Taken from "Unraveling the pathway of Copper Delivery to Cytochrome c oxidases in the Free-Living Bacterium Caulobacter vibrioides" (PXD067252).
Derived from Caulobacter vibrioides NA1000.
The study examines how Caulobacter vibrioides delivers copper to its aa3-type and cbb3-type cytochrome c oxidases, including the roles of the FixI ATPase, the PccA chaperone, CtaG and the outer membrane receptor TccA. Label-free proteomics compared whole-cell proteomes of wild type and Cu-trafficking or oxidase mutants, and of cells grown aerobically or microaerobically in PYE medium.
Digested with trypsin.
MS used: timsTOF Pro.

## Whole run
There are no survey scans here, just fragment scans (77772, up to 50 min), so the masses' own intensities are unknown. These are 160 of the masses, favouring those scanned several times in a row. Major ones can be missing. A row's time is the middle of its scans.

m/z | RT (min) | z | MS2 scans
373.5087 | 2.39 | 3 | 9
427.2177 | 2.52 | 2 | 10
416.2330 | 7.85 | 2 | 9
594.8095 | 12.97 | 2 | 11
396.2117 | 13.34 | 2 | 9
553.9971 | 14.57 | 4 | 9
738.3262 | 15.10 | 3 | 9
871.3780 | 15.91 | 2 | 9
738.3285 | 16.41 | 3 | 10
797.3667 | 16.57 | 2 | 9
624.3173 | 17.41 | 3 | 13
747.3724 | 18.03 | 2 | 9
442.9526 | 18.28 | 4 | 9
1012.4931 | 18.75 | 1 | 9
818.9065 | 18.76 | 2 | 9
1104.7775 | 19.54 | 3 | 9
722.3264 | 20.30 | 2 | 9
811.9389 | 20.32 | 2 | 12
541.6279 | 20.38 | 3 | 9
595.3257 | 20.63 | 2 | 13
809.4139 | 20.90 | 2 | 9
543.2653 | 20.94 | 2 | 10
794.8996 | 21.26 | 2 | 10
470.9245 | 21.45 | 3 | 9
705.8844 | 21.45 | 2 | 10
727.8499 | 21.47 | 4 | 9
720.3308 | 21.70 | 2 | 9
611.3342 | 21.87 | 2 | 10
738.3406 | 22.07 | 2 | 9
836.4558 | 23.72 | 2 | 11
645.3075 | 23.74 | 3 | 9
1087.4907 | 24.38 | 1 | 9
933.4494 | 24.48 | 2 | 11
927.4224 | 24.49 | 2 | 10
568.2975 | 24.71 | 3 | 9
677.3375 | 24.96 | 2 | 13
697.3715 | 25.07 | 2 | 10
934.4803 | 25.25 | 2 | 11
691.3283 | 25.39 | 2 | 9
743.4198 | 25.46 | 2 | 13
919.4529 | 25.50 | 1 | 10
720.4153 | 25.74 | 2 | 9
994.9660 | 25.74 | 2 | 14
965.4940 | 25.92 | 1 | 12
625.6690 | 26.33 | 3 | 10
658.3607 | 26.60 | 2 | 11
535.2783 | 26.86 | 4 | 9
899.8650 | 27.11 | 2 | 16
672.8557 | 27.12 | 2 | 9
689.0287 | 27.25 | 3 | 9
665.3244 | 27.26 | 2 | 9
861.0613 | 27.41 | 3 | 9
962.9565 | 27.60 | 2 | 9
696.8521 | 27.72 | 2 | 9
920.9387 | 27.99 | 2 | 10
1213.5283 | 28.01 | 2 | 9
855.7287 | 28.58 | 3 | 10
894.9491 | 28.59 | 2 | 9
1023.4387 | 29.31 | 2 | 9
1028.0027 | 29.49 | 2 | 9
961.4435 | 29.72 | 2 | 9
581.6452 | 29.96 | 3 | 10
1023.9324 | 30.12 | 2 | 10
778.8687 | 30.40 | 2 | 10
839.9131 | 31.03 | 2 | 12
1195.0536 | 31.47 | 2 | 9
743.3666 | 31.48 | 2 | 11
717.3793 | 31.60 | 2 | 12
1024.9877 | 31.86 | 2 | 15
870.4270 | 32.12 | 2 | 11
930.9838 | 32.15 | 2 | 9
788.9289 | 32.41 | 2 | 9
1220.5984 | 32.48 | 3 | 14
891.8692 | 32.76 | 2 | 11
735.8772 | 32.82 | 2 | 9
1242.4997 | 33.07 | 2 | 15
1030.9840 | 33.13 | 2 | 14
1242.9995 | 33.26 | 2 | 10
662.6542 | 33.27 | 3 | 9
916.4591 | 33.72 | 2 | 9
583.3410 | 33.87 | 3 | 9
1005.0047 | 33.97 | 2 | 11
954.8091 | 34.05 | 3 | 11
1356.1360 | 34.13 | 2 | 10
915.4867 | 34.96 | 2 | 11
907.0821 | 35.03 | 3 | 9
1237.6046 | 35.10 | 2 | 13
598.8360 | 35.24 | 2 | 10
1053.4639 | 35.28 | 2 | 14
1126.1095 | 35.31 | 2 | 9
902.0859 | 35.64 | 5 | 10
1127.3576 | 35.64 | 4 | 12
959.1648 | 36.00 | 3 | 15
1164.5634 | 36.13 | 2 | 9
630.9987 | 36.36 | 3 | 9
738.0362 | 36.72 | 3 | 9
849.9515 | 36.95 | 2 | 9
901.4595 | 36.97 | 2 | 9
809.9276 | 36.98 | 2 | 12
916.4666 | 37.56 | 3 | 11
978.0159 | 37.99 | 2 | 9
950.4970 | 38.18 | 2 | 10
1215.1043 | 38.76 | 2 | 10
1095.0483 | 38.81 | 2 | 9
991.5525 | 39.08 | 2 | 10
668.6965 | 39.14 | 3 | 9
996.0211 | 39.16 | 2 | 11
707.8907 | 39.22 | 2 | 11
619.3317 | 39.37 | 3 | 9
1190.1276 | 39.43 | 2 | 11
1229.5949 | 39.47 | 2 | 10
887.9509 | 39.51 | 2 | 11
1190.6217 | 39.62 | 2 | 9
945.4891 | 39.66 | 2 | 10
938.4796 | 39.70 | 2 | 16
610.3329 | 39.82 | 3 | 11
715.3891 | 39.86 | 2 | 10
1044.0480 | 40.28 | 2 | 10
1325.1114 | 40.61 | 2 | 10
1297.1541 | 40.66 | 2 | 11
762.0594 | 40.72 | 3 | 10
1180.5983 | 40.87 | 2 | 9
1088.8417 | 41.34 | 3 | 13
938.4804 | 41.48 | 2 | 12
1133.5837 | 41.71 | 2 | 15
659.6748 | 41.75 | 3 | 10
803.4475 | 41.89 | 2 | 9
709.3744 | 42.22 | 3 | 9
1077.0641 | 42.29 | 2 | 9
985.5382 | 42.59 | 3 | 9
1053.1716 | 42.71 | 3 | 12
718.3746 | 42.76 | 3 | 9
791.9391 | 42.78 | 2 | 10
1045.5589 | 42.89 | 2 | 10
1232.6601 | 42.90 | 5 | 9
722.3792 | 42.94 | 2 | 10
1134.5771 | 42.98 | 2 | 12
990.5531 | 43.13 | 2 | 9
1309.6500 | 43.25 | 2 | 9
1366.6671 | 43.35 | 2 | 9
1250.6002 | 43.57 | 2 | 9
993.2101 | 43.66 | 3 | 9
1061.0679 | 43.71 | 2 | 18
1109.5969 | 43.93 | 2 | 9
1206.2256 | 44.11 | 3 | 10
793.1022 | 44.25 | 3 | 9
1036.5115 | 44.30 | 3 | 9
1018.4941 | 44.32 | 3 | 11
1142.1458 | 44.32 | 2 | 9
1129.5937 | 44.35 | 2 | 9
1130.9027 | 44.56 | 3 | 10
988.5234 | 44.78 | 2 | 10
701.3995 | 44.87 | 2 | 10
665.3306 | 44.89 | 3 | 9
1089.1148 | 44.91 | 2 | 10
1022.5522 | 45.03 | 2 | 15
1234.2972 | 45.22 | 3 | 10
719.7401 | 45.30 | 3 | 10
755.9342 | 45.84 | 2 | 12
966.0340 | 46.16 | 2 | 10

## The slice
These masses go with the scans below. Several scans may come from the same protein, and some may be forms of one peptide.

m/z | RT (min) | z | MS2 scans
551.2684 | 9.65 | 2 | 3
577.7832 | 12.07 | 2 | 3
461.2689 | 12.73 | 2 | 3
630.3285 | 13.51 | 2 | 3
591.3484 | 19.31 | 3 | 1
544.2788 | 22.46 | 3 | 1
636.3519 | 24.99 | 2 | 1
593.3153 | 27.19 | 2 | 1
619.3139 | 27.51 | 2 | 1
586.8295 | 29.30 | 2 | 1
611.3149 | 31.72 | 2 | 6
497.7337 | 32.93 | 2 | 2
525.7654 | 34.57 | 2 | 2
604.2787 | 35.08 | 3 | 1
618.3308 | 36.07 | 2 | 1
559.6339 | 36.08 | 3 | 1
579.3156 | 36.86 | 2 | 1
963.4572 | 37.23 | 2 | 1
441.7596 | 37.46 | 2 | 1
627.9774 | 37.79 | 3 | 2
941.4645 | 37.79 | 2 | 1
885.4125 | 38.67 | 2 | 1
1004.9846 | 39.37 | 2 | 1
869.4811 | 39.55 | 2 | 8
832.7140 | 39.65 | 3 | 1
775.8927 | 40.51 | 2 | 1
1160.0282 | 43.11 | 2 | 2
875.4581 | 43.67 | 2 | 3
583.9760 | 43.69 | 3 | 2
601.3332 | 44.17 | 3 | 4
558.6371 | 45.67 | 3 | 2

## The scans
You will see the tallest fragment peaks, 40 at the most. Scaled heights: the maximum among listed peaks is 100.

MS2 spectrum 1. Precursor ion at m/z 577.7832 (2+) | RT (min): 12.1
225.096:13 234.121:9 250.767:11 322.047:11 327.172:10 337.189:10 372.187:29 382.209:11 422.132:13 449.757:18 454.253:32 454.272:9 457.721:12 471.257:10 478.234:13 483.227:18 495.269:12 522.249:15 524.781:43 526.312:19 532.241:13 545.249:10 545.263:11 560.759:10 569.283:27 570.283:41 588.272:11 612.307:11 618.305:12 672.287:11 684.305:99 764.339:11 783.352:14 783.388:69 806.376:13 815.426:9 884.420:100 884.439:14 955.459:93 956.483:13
Candidates, best first:
1) QAAGGETHVER 30%
Source protein: ISCc2, transposase, fusion (CC_0662, Q9AAE0), if the peptide is right
Fragment matches:
884.420,y8
955.459,y9
478.234,y9^2

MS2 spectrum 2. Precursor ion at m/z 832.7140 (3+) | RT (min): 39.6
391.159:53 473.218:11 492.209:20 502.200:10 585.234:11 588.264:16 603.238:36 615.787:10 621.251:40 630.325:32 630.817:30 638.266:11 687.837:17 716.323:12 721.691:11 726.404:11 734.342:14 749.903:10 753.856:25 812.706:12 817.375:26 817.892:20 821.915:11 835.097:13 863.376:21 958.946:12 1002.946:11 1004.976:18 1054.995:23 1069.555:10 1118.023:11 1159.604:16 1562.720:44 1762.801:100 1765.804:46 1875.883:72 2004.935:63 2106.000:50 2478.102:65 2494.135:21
Candidates, best first:
1) GADFTEIEAGMDPALRQEMMQR 90%
Source protein: Glutaredoxin (CCNA_00872, A0A0H3C4T7)
Fragment matches:
630.325,y10^2
687.837,y11^2
1562.720,y13
817.375,y14^2
1762.801,y15
1875.883,y16
2004.935,y17
2106.000,y18
391.159,b4
492.209,b5
621.251,b6
734.342,b7
863.376,b8
1118.023,y19-H2O^2
603.238,b6-H2O
716.323,b7-H2O

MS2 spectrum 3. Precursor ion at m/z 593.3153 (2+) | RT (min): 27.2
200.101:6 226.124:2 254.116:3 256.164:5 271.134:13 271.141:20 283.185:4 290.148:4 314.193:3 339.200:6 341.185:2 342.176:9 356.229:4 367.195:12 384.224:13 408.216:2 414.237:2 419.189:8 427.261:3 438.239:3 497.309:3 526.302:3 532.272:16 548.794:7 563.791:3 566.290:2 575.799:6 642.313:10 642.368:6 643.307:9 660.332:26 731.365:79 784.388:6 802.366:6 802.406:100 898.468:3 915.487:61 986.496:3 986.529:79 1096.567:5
Candidates, best first:
1) AQALAAQLEDR 99%
Source protein: Polar flagellum positioning protein pflI (pflI, A0A0H3CB90)
Fragment matches:
290.148,y2
419.189,y3
532.272,y4
660.332,y5
731.365,y6
802.406,y7
915.487,y8
986.529,y9
200.101,b2
271.141,b3
384.224,b4
526.302,b6
642.313,y5-H2O
643.307,y5-NH3
784.388,y7-H2O
898.468,y8-NH3
1096.567,y10-H2O
548.794,y10-H2O^2
254.116,b3-NH3
367.195,b4-NH3
438.239,b5-NH3
356.229,a4
256.164,ALA internal

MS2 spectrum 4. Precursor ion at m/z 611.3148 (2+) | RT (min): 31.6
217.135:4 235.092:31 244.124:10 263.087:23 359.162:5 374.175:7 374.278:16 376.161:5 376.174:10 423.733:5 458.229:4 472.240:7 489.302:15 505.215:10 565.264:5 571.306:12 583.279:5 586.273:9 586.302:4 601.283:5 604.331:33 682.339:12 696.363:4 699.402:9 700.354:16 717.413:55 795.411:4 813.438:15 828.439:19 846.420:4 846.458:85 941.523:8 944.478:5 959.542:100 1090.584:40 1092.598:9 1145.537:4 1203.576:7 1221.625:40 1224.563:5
Candidates, best first:
1) MMIELDDKVK 99%
Source protein: DNA topoisomerase 4 subunit A (parC, O54478)
Fragment matches:
374.278,y3
489.302,y4
604.331,y5
717.413,y6
846.458,y7
423.733,y7^2
959.542,y8
1090.584,y9
263.087,b2
376.174,b3
505.215,b4
699.402,y6-H2O
828.439,y7-H2O
941.523,y8-H2O
235.092,a2
1221.625,prec
374.175,MIE internal
458.229,DDKV internal
472.240,LDDK internal

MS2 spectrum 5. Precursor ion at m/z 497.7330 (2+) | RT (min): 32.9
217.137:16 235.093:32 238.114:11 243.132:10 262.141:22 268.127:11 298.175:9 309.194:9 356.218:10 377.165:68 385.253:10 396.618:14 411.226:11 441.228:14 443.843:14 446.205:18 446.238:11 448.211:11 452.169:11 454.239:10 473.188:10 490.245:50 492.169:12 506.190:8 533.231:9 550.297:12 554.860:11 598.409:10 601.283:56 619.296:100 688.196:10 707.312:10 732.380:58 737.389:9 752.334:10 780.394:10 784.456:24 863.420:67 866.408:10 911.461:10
Relative to scan 4, the neutral mass is about 227.16 Da lighter. Shifted by that mass: scan 4's y4 to 262.141 (y2 here), y5 to 377.165 (y3 here), y7 to 619.296 (y5 here), y8 to 732.380 (y6 here), y9 to 863.420 (y7 here).
Candidates, best first:
1) MMIELDDK 99%
Source protein: DNA topoisomerase 4 subunit A (parC, O54478)
Fragment matches:
262.141,y2
377.165,y3
619.296,y5
732.380,y6
863.420,y7
601.283,y5-H2O
235.093,a2
243.132,IE internal
356.218,IEL internal
473.188,ELDD internal

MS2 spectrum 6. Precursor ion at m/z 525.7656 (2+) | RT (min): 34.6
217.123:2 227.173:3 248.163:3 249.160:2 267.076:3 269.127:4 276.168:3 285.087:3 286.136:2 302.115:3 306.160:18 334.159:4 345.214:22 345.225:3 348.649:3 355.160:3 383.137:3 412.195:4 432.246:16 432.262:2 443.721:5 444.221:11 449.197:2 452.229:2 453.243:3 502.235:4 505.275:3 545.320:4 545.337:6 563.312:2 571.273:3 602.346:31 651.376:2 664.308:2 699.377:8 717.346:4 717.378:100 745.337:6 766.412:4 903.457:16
Candidates, best first:
1) FWDGLSPTK 99%
Source protein: Superoxide dismutase (CCNA_03672, A0A0H3CDZ7)
Fragment matches:
248.163,y2
345.214,y3
432.246,y4
545.337,y5
602.346,y6
717.378,y7
903.457,y8
452.229,y8^2
334.159,b2
699.377,y7-H2O
443.721,y8-NH3^2
306.160,a2
302.115,WD internal

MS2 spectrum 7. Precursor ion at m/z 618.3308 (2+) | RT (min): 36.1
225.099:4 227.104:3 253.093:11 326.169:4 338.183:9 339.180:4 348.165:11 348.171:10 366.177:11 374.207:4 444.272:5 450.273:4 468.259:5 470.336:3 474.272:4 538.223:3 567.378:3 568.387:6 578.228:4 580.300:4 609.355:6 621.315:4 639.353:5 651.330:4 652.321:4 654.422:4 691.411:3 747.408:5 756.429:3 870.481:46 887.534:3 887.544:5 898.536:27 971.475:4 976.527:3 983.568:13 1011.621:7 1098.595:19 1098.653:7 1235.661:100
Candidates, best first:
1) HDLPWIAVER 90%
Source protein: Glutathione-regulated potassium-efflux system protein kefC (CCNA_03611, A0A0H3CDT7)
Fragment matches:
870.481,y7
983.568,y8
1098.595,y9
253.093,b2
366.177,b3
348.165,b3-H2O
225.099,a2
338.183,a3
1235.661,prec
326.169,DLP internal
468.259,PWIA internal
Apparently also in the isolation window: HSIPFSPPIIK, charge 2, m/z 618.36; its peaks: y4 470.336, y6 654.422, y8 898.536, b9 976.527, y9 1011.621, y10 1098.653

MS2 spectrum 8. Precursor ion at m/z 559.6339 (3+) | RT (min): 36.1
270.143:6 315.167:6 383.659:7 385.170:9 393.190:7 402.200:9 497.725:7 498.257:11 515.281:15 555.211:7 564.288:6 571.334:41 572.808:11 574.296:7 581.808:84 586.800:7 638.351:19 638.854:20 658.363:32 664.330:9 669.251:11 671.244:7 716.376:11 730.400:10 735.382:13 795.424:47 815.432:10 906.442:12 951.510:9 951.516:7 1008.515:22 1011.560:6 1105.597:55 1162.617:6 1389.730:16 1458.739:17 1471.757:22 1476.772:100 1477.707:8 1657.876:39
Candidates, best first:
1) SLSNLGPGGVHSPLWR 99%
Source protein: Probable peptidoglycan D,D-transpeptidase FtsI (ftsI, B8H0A0)
Fragment matches:
571.334,y4
658.363,y5
795.424,y6
951.516,y8
1105.597,y10
1162.617,y11
581.808,y11^2
638.351,y12^2
1389.730,y13
1476.772,y14
402.200,b4
515.281,b5
572.808,y11-H2O^2
1458.739,y14-H2O
270.143,b3-H2O
385.170,b4-NH3
498.257,b5-NH3
315.167,LSN internal
638.854,y12^2+i

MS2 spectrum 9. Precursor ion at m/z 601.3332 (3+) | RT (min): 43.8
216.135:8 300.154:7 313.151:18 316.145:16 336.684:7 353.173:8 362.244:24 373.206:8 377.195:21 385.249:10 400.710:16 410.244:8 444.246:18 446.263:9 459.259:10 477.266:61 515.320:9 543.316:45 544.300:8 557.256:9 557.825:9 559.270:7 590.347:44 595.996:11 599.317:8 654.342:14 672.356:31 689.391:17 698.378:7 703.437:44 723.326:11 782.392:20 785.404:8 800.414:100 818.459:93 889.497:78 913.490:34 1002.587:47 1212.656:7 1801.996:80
Candidates, best first:
1) KSDLVEQLADLIDSKK 99%
Source protein: DNA topoisomerase 4 subunit A (parC, O54478)
Fragment matches:
362.244,y3
477.266,y4
590.347,y5
703.437,y6
818.459,y7
889.497,y8
1002.587,y9
216.135,b2
444.246,b4
543.316,b5
672.356,b6
336.684,b6^2
800.414,b7
400.710,b7^2
913.490,b8
1212.656,b11
459.259,y4-H2O
313.151,b3-H2O
654.342,b6-H2O
782.392,b7-H2O
515.320,a5
1801.996,prec
300.154,LAD internal

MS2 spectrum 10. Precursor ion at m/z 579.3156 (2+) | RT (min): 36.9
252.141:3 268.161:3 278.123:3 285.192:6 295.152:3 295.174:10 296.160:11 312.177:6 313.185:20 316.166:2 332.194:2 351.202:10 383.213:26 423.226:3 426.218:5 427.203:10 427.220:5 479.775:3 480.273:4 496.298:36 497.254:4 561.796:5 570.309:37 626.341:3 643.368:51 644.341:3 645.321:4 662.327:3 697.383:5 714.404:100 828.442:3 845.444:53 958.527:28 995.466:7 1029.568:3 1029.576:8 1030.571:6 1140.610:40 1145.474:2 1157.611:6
Candidates, best first:
1) QALMAFLAHR 99%
Source protein: DNA topoisomerase 4 subunit A (parC, O54478)
Fragment matches:
312.177,y2
383.213,y3
496.298,y4
643.368,y5
714.404,y6
845.444,y7
423.226,y7^2
958.527,y8
1029.568,y9
313.185,b3
662.327,b6
295.152,y2-NH3
626.341,y5-NH3
697.383,y6-NH3
295.174,b3-H2O
296.160,b3-NH3
426.218,b4-H2O
427.203,b4-NH3
497.254,b5-H2O
828.442,b8-H2O
285.192,a3
570.309,prec-H2O^2
316.166,ALM internal
332.194,AFL internal

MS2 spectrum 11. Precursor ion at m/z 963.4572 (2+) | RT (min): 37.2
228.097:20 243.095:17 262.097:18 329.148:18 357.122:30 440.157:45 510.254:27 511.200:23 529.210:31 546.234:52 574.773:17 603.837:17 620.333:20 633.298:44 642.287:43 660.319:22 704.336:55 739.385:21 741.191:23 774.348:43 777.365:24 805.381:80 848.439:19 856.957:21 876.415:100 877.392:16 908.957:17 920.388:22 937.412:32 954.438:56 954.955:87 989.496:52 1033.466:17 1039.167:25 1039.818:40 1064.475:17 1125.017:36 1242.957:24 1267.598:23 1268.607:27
Candidates, best first:
1) QMNTALDYIATADSQGAR 90%
Source protein: NADP+-dependent gamma-glutamyl-gamma-aminobutyraldehyde dehydrogenase (CCNA_03243, A0A0H3CB65)
Fragment matches:
633.298,y6
704.336,y7
805.381,y8
876.415,y9
989.496,y10
1267.598,y12
546.234,b5
774.348,b7
937.412,b8
357.122,b3-NH3
529.210,b5-NH3
642.287,b6-NH3
920.388,b8-NH3
1033.466,b9-NH3
954.955,prec-NH3^2
1268.607,y12+i

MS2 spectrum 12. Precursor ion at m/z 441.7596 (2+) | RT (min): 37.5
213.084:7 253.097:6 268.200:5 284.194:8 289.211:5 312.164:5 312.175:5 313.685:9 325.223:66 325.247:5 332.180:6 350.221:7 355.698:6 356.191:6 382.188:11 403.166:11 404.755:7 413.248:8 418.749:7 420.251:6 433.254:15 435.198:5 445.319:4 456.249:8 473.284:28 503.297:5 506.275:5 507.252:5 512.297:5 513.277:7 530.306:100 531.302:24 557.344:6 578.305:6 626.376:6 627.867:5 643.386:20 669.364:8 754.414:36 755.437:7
Candidates, best first:
1) VPGVQINR 35%
Source protein: TonB-dependent receptor (CCNA_00607, A0A0H3C7D0), if the peptide is right
Fragment matches:
530.306,y4
512.297,y4-H2O
513.277,y4-NH3
669.364,y6-NH3
433.254,prec-NH3^2
356.191,QIN internal

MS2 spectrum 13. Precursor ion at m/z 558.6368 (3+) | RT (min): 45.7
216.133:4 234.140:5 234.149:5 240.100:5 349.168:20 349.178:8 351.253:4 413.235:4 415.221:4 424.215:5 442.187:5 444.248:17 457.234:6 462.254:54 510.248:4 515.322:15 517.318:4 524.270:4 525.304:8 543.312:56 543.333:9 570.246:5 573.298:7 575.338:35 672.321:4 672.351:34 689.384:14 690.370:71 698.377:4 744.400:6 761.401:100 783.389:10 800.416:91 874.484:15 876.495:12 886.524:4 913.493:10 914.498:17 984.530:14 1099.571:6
Compared with scan 9, this peptide measures about 128.09 Da lighter. Recurring here: that scan's b2, b4, b5, b6, b7 and b8. Moved by the same mass: scan 9's y3 to 234.149 (y2 here), y4 to 349.168 (y3 here), y5 to 462.254 (y4 here), y6 to 575.338 (y5 here), y7 to 690.370 (y6 here).
Candidates, best first:
1) KSDLVEQLADLIDSK 99%
Source protein: DNA topoisomerase 4 subunit A (parC, O54478)
Fragment matches:
234.149,y2
349.168,y3
462.254,y4
575.338,y5
690.370,y6
761.401,y7
874.484,y8
216.133,b2
444.248,b4
543.312,b5
672.351,b6
800.416,b7
913.493,b8
984.530,b9
1099.571,b10
525.304,b5-H2O
783.389,b7-NH3
413.235,LADL internal

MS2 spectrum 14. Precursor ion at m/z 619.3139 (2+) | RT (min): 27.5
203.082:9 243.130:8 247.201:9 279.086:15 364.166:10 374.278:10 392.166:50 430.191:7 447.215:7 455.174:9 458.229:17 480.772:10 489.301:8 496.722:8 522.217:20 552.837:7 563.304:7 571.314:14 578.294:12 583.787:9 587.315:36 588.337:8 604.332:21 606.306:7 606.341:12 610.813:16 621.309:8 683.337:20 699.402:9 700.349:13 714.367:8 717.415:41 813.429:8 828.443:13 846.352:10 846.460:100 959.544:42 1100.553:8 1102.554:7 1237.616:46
Against scan 4, the neutral mass is about 16.00 Da heavier. Recurring here: scan 4's y3, y4, y5, y6, y7 and y8. Shifted by that mass: that scan's b2 to 279.086, b3 to 392.166.
Candidates, best first:
1) M(ox)MIELDDKVK 65%
2) MM(ox)IELDDKVK 35%
Localization is not certain.
Source protein: DNA topoisomerase 4 subunit A (parC, O54478)
Fragment matches for the first candidate:
374.278,y3
489.301,y4
604.332,y5
717.415,y6
846.460,y7
959.544,y8
279.086,b2
392.166,b3
496.722,b8^2
699.402,y6-H2O
828.443,y7-H2O
587.315,prec-CH4SO^2
1237.616,prec
458.229,DDKV internal

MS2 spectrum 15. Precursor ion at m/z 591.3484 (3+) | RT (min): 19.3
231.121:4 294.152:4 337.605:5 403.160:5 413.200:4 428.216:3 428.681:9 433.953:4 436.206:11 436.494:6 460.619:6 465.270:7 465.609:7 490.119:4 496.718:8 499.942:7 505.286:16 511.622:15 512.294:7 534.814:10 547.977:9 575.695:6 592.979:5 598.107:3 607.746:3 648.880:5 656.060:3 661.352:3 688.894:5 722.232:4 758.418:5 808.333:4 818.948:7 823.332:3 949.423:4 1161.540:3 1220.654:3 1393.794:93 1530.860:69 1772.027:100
Candidates, best first:
1) IKHPLDKPRPTGVTGR 90%
Source protein: DNA topoisomerase 4 subunit A (parC, O54478)
Fragment matches:
534.814,y10^2
648.880,y12^2
1393.794,y13
465.270,y13^3
1530.860,y14
688.894,y13-NH3^2
1772.027,prec
465.609,y13^3+i

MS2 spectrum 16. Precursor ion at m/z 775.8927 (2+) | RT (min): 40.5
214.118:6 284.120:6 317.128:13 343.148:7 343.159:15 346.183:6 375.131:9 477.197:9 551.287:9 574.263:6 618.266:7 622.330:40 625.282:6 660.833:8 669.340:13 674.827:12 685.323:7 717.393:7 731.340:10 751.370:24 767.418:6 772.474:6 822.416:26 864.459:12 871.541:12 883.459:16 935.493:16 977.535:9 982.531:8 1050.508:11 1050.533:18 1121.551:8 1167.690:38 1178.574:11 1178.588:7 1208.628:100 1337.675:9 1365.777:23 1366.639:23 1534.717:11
Candidates, best first:
1) NVEPEVLM(ox)ESLFK 90%
Source protein: DNA topoisomerase 4 subunit A (parC, O54478)
Fragment matches:
883.459,y7
982.531,y8
1208.628,y10
1337.675,y11
669.340,y11^2
214.118,b2
343.159,b3
660.833,y11-NH3^2

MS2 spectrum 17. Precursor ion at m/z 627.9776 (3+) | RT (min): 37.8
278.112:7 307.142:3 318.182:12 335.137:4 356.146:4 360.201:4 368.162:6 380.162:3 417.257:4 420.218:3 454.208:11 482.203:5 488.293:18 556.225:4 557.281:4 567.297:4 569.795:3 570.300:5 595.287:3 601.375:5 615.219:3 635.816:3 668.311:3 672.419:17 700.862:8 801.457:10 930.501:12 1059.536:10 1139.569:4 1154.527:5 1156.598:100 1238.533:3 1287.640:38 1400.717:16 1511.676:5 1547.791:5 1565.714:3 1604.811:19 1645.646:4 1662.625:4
Candidates, best first:
1) GGYGFLMPEEEALANRK 99%
Source protein: DNA topoisomerase 4 subunit A (parC, O54478)
Fragment matches:
417.257,y3
488.293,y4
601.375,y5
672.419,y6
801.457,y7
930.501,y8
1059.536,y9
1156.598,y10
1287.640,y11
1400.717,y12
700.862,y12^2
1547.791,y13
1604.811,y14
278.112,b3
335.137,b4
482.203,b5
595.287,b6
1139.569,y10-NH3
569.795,y10-H2O^2
635.816,y11-NH3^2
307.142,a4
454.208,a5
567.297,a6
318.182,GFL internal
356.146,PEE internal
368.162,YGF internal
556.225,PEEEA internal

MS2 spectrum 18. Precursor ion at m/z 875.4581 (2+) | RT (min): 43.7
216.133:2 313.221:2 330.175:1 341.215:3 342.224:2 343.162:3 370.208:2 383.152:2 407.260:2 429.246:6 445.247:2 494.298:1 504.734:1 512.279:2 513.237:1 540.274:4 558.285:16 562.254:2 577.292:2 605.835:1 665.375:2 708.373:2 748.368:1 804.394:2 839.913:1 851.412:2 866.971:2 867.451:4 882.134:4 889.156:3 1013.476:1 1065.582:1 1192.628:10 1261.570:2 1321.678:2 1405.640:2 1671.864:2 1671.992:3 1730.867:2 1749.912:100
Candidates, best first:
1) SKNVEPEVLMESLFK 99%
Source protein: DNA topoisomerase 4 subunit A (parC, O54478)
Fragment matches:
407.260,y3
494.298,y4
867.451,y7
1192.628,y10
1321.678,y11
216.133,b2
330.175,b3
429.246,b4
558.285,b5
540.274,b5-H2O
1749.912,prec
343.162,NVE internal

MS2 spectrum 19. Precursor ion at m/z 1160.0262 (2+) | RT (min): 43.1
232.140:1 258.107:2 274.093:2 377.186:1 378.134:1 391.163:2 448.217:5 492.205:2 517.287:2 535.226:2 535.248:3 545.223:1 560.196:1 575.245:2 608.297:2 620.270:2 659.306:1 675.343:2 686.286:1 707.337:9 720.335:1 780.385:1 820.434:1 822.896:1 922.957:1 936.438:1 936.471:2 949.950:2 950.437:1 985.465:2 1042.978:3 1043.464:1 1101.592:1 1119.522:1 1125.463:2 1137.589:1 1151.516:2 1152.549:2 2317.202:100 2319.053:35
Candidates, best first:
1) AYDAAGADELM(ox)FLDITASSEGR 90%
Source protein: Imidazole glycerol phosphate synthase subunit HisF (hisF, B8GW15)
Fragment matches:
232.140,y2
448.217,y4
535.248,y5
707.337,y7
949.950,y18^2
985.465,y19^2
1042.978,y20^2
492.205,b5
620.270,b7
1151.516,prec-NH3^2
2319.053,prec

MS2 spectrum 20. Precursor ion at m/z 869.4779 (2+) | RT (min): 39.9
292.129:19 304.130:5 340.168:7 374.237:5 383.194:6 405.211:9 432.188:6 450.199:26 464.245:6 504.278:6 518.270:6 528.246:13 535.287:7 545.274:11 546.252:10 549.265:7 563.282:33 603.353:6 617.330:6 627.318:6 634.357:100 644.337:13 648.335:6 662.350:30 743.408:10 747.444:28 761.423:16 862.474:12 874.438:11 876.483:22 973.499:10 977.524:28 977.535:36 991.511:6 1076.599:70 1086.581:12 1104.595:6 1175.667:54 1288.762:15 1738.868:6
Candidates, best first:
1) GTYQIVVTEIPYQVK 99%
Source protein: DNA topoisomerase 4 subunit A (parC, O54478)
Fragment matches:
374.237,y3
634.357,y5
747.444,y6
876.483,y7
977.535,y8
1076.599,y9
1175.667,y10
1288.762,y11
450.199,b4
563.282,b5
662.350,b6
761.423,b7
862.474,b8
991.511,b9
1104.595,b10
617.330,y5-NH3
304.130,b3-H2O
432.188,b4-H2O
545.274,b5-H2O
546.252,b5-NH3
644.337,b6-H2O
743.408,b7-H2O
973.499,b9-H2O
1086.581,b10-H2O
535.287,a5
292.129,YQ internal
405.211,YQI internal

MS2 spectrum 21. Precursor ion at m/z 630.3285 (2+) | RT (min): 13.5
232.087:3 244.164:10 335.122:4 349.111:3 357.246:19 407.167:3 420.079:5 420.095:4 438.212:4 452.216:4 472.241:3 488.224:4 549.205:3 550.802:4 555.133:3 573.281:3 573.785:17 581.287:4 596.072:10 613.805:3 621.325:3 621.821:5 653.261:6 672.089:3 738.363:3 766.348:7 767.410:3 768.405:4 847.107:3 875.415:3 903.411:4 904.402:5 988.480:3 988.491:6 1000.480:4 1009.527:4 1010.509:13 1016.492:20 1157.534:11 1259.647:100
Candidates, best first:
1) IHNQSHADIPK 90%
Source protein: Alpha-glucosidase (CCNA_02368, A0A0H3CAH1)
Fragment matches:
244.164,y2
357.246,y3
767.410,y7
573.785,y10^2
903.411,b8
452.216,b8^2
1016.492,b9
875.415,a8
988.491,a9
621.325,prec-H2O^2
621.821,prec-NH3^2
1259.647,prec

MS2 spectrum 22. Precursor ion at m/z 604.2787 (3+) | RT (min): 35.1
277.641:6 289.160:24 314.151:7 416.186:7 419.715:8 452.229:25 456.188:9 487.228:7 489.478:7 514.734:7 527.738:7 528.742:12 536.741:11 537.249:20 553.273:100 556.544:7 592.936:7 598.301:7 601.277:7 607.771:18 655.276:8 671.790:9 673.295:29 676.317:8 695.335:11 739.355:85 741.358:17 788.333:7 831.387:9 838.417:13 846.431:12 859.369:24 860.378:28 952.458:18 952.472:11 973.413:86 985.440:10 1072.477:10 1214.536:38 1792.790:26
Candidates, best first:
1) AREDGSGWNVWTYGGR 90%
Source protein: Imidazole glycerol phosphate synthase subunit HisF (hisF, B8GW15)
Fragment matches:
289.160,y3
452.229,y4
553.273,y5
739.355,y6
838.417,y7
419.715,y7^2
952.458,y8
673.295,b7
859.369,b8
973.413,b9
1072.477,b10
536.741,b10^2
655.276,b7-H2O
527.738,b10-H2O^2
671.790,b12-NH3^2

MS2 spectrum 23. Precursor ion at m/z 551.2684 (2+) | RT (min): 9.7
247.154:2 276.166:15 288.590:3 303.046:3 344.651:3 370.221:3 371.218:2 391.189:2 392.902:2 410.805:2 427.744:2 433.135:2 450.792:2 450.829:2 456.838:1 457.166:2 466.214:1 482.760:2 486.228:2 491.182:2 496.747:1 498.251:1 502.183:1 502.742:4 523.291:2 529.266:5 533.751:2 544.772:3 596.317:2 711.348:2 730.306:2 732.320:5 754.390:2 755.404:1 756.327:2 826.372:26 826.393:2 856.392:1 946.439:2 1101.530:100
Candidates, best first:
1) AAARPEDDTR 90%
Source protein: Probable peptidoglycan D,D-transpeptidase FtsI (ftsI, B8H0A0)
Fragment matches:
276.166,y2
391.189,y3
732.320,y6
370.221,b4
596.317,b6
711.348,b7
826.372,b8
1101.530,prec

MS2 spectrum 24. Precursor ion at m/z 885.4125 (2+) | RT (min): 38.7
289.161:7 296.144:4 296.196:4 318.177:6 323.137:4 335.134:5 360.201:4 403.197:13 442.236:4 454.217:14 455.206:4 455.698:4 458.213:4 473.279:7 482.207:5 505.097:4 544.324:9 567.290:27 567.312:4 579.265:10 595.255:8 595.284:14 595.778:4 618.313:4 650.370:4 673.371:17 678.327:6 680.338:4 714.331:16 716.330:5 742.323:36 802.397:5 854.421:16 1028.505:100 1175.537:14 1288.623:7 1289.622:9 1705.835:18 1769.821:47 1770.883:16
Relative to scan 17, this peptide measures about 112.10 Da lighter. Shared peaks include scan 17's b4, b5 and b6. Shifted by that mass: that scan's y11 to 1175.537 (y10 here), y12 to 1288.623 (y11 here).
Candidates, best first:
1) GGYGFLM(ox)PEEEALANR 99%
Source protein: DNA topoisomerase 4 subunit A (parC, O54478)
Fragment matches:
289.161,y2
360.201,y3
473.279,y4
544.324,y5
673.371,y6
802.397,y7
1028.505,y9
1175.537,y10
1288.623,y11
335.134,b4
482.207,b5
595.284,b6
742.323,b7
579.265,y10-H2O^2
678.327,b7-CH4SO
567.290,a6
714.331,a7
1769.821,prec
1289.622,y11+i

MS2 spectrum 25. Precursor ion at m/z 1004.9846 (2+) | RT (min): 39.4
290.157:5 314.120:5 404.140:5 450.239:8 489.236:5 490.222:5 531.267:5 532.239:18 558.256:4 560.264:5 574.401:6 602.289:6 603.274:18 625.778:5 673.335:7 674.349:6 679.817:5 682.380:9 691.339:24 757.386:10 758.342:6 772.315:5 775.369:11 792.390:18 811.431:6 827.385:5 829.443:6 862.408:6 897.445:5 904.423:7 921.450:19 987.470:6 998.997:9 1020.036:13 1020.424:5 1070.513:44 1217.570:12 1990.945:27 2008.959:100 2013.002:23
Candidates, best first:
1) QVSSFAATFPTDGPLEADR 90%
Source protein: Probable peptidoglycan D,D-transpeptidase FtsI (ftsI, B8H0A0)
Fragment matches:
490.222,y4
757.386,y7
1070.513,y10
1217.570,y11
691.339,b7
792.390,b8
532.239,b5-NH3
602.289,b6-H2O
603.274,b6-NH3
673.335,b7-H2O
775.369,b8-NH3
921.450,b9-H2O
2008.959,prec

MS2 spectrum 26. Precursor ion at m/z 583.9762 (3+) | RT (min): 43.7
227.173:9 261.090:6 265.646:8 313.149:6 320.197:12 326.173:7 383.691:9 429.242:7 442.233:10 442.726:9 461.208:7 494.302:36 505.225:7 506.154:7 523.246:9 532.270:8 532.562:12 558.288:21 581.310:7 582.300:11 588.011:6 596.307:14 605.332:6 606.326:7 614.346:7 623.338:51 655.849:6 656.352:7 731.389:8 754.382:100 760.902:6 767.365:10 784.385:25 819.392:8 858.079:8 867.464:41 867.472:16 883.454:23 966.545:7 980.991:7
Same neutral mass as scan 18, in a different charge state and at about the same time. The peaks in common include scan 18's b4, b5, y4 and y7.
Candidates, best first:
1) SKNVEPEVLMESLFK 99%
Source protein: DNA topoisomerase 4 subunit A (parC, O54478)
Fragment matches:
494.302,y4
623.338,y5
754.382,y6
867.464,y7
966.545,y8
429.242,b4
558.288,b5
784.385,b7
883.454,b8
442.233,b8^2
605.332,y5-H2O
313.149,b3-NH3
767.365,b7-NH3
383.691,b7-H2O^2
261.090,ME internal
326.173,VEP internal
461.208,LMES internal

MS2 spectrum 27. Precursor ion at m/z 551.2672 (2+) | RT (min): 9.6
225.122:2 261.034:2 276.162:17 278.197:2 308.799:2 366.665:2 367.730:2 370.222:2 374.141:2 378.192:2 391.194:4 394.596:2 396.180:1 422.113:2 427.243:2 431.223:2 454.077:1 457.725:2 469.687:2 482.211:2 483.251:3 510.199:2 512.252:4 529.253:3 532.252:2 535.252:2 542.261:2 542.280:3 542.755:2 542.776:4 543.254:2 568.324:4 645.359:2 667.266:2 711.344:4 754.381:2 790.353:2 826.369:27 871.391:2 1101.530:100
Same precursor as scan 23 and at about the same time. The peaks in common include scan 23's b4, b7, b8, y2 and y3.
Candidates, best first:
1) AAARPEDDTR 90%
Source protein: Probable peptidoglycan D,D-transpeptidase FtsI (ftsI, B8H0A0)
Fragment matches:
276.162,y2
391.194,y3
366.665,y6^2
370.222,b4
711.344,b7
826.369,b8
871.391,y7-NH3
542.261,prec-H2O^2
542.755,prec-NH3^2
1101.530,prec

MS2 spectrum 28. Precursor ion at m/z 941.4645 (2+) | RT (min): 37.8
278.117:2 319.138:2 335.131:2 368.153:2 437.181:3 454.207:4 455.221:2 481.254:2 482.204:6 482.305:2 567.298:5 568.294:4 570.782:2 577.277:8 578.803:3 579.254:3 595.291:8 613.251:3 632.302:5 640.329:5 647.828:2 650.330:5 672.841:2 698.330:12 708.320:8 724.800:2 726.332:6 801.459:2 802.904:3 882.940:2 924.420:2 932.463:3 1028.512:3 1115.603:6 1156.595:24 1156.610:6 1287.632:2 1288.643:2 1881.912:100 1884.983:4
Same neutral mass as scan 17, in a different charge state and at about the same time. Shared peaks include scan 17's b3, b4, b5, b6, y7, y10 and y11.
Candidates, best first:
1) GGYGFLMPEEEALANRK 90%
Source protein: DNA topoisomerase 4 subunit A (parC, O54478)
Fragment matches:
801.459,y7
1156.595,y10
578.803,y10^2
1287.632,y11
802.904,y14^2
278.117,b3
335.131,b4
482.204,b5
595.291,b6
726.332,b7
577.277,b6-H2O
708.320,b7-H2O
454.207,a5
698.330,a7
932.463,prec-H2O^2
1881.912,prec
1288.643,y11+i

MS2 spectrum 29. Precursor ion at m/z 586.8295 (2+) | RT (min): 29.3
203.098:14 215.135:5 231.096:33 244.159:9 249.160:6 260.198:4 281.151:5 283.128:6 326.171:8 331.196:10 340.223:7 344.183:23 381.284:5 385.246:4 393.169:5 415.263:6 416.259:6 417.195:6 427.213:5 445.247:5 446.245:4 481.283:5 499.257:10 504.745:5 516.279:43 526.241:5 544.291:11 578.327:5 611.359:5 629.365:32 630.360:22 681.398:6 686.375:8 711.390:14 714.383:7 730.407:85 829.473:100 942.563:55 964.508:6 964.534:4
Candidates, best first:
1) TELVTIANSPK 99%
Source protein: Probable peptidoglycan D,D-transpeptidase FtsI (ftsI, B8H0A0)
Fragment matches:
331.196,y3
445.247,y4
516.279,y5
629.365,y6
730.407,y7
829.473,y8
942.563,y9
231.096,b2
344.183,b3
544.291,b5
499.257,y5-NH3
611.359,y6-H2O
326.171,b3-H2O
578.327,prec-NH3^2
385.246,VTIA internal

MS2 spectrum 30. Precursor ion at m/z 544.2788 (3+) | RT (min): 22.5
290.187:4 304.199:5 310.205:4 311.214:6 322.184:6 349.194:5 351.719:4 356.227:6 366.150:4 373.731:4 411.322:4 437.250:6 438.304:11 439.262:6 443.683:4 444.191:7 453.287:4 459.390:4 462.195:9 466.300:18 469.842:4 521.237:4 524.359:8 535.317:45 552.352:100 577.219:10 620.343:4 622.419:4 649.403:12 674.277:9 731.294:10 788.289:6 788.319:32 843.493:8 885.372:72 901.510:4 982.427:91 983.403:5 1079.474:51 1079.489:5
Candidates, best first:
1) NKPVLPPPGGPDDGDR 99%
Source protein: DNA topoisomerase 4 subunit A (parC, O54478)
Fragment matches:
462.195,y4
577.219,y5
674.277,y6
731.294,y7
366.150,y7^2
788.319,y8
885.372,y9
982.427,y10
1079.474,y11
439.262,b4
552.352,b5
649.403,b6
373.731,b7^2
843.493,b8
444.191,y4-H2O
322.184,b3-H2O
535.317,b5-NH3
524.359,a5
438.304,KPVL internal
521.237,PPGGPD internal

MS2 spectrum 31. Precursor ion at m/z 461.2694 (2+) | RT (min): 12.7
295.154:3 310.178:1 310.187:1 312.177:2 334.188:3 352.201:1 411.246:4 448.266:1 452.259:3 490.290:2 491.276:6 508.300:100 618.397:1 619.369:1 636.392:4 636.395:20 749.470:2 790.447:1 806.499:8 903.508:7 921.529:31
Candidates, best first:
1) DGLKPVHR 99%
Source protein: DNA topoisomerase 4 subunit A (parC, O54478)
Fragment matches:
312.177,y2
411.246,y3
508.300,y4
636.395,y5
749.470,y6
806.499,y7
295.154,y2-NH3
490.290,y4-H2O
491.276,y4-NH3
619.369,y5-NH3
310.187,y5-NH3^2
452.259,prec-H2O^2
921.529,prec
334.188,PVH internal

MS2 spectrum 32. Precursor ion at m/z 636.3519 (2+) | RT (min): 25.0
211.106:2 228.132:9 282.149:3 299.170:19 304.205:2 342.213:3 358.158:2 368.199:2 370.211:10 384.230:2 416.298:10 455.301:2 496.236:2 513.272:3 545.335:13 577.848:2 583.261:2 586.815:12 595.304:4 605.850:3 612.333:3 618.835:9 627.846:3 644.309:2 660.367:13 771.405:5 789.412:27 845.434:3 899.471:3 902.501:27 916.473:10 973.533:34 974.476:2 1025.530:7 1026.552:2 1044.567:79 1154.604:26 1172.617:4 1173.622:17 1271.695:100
Candidates, best first:
1) VQAALEDELRK 99%
Source protein: Probable peptidoglycan D,D-transpeptidase FtsI (ftsI, B8H0A0)
Fragment matches:
416.298,y3
545.335,y4
660.367,y5
789.412,y6
902.501,y7
973.533,y8
1044.567,y9
1172.617,y10
586.815,y10^2
228.132,b2
299.170,b3
370.211,b4
612.333,b6
771.405,y6-H2O
1026.552,y9-H2O
1154.604,y10-H2O
211.106,b2-NH3
282.149,b3-NH3
595.304,b6-NH3
342.213,a4
627.846,prec-NH3^2
1271.695,prec
358.158,LED internal

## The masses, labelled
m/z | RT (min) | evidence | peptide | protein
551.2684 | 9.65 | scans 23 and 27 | AAARPEDDTR | ftsI
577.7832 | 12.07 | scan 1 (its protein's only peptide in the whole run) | QAAGGETHVER (only a guess) | ISCc2, transposase, fusion (Q9AAE0), if the peptide is right (rests on one peptide)
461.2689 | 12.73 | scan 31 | DGLKPVHR | parC
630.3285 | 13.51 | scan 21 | IHNQSHADIPK | Alpha-glucosidase (A0A0H3CAH1)
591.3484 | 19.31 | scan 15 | IKHPLDKPRPTGVTGR | parC
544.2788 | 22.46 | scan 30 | NKPVLPPPGGPDDGDR | parC
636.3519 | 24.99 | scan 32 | VQAALEDELRK | ftsI
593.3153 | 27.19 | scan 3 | AQALAAQLEDR | pflI
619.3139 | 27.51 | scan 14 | M(ox)MIELDDKVK (site uncertain) | parC
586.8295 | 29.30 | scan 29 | TELVTIANSPK | ftsI
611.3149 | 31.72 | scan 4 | MMIELDDKVK | parC
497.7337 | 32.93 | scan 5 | MMIELDDK | parC
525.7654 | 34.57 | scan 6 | FWDGLSPTK | Superoxide dismutase (A0A0H3CDZ7)
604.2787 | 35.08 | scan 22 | AREDGSGWNVWTYGGR | hisF
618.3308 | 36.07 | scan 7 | HDLPWIAVER | Glutathione-regulated potassium-efflux system protein kefC (A0A0H3CDT7)
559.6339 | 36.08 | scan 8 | SLSNLGPGGVHSPLWR | ftsI
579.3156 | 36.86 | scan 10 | QALMAFLAHR | parC
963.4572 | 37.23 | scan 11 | QMNTALDYIATADSQGAR | NADP+-dependent gamma-glutamyl-gamma-aminobutyraldehyde dehydrogenase (A0A0H3CB65)
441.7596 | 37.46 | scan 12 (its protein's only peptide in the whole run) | VPGVQINR (only a guess) | TonB-dependent receptor (A0A0H3C7D0), if the peptide is right (rests on one peptide)
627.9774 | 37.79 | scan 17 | GGYGFLMPEEEALANRK | parC
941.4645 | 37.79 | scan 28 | GGYGFLMPEEEALANRK | parC
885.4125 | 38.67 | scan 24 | GGYGFLM(ox)PEEEALANR | parC
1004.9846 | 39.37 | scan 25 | QVSSFAATFPTDGPLEADR | ftsI
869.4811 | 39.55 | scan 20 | GTYQIVVTEIPYQVK | parC
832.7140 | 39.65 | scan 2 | GADFTEIEAGMDPALRQEMMQR | Glutaredoxin (A0A0H3C4T7)
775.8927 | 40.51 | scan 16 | NVEPEVLM(ox)ESLFK | parC
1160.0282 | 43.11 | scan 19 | AYDAAGADELM(ox)FLDITASSEGR | hisF
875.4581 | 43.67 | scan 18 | SKNVEPEVLMESLFK | parC
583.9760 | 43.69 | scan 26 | SKNVEPEVLMESLFK | parC
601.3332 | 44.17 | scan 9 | KSDLVEQLADLIDSKK | parC
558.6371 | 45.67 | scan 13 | KSDLVEQLADLIDSK | parC

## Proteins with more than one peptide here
- Scans 4, 5, 9, 10, 13, 14, 15, 16, 17, 18, 20, 24, 26, 28, 30 and 31: 13 peptides of DNA topoisomerase 4 subunit A (parC, O54478). These scans cover residues 2-17, 49-56, 265-295, 318-332, 360-369, 490-505, 601-610 and 629-645 of its 759 residues.
- Scans 8, 23, 25, 27, 29 and 32: 5 peptides of Probable peptidoglycan D,D-transpeptidase FtsI (ftsI, B8H0A0). These scans cover residues 2-17, 35-44, 229-239, 506-524 and 571-581 of its 589 residues.
- Scans 19 and 22: 2 peptides of Imidazole glycerol phosphate synthase subunit HisF (hisF, B8GW15). These scans cover residues 38-59 and 133-148 of its 260 residues.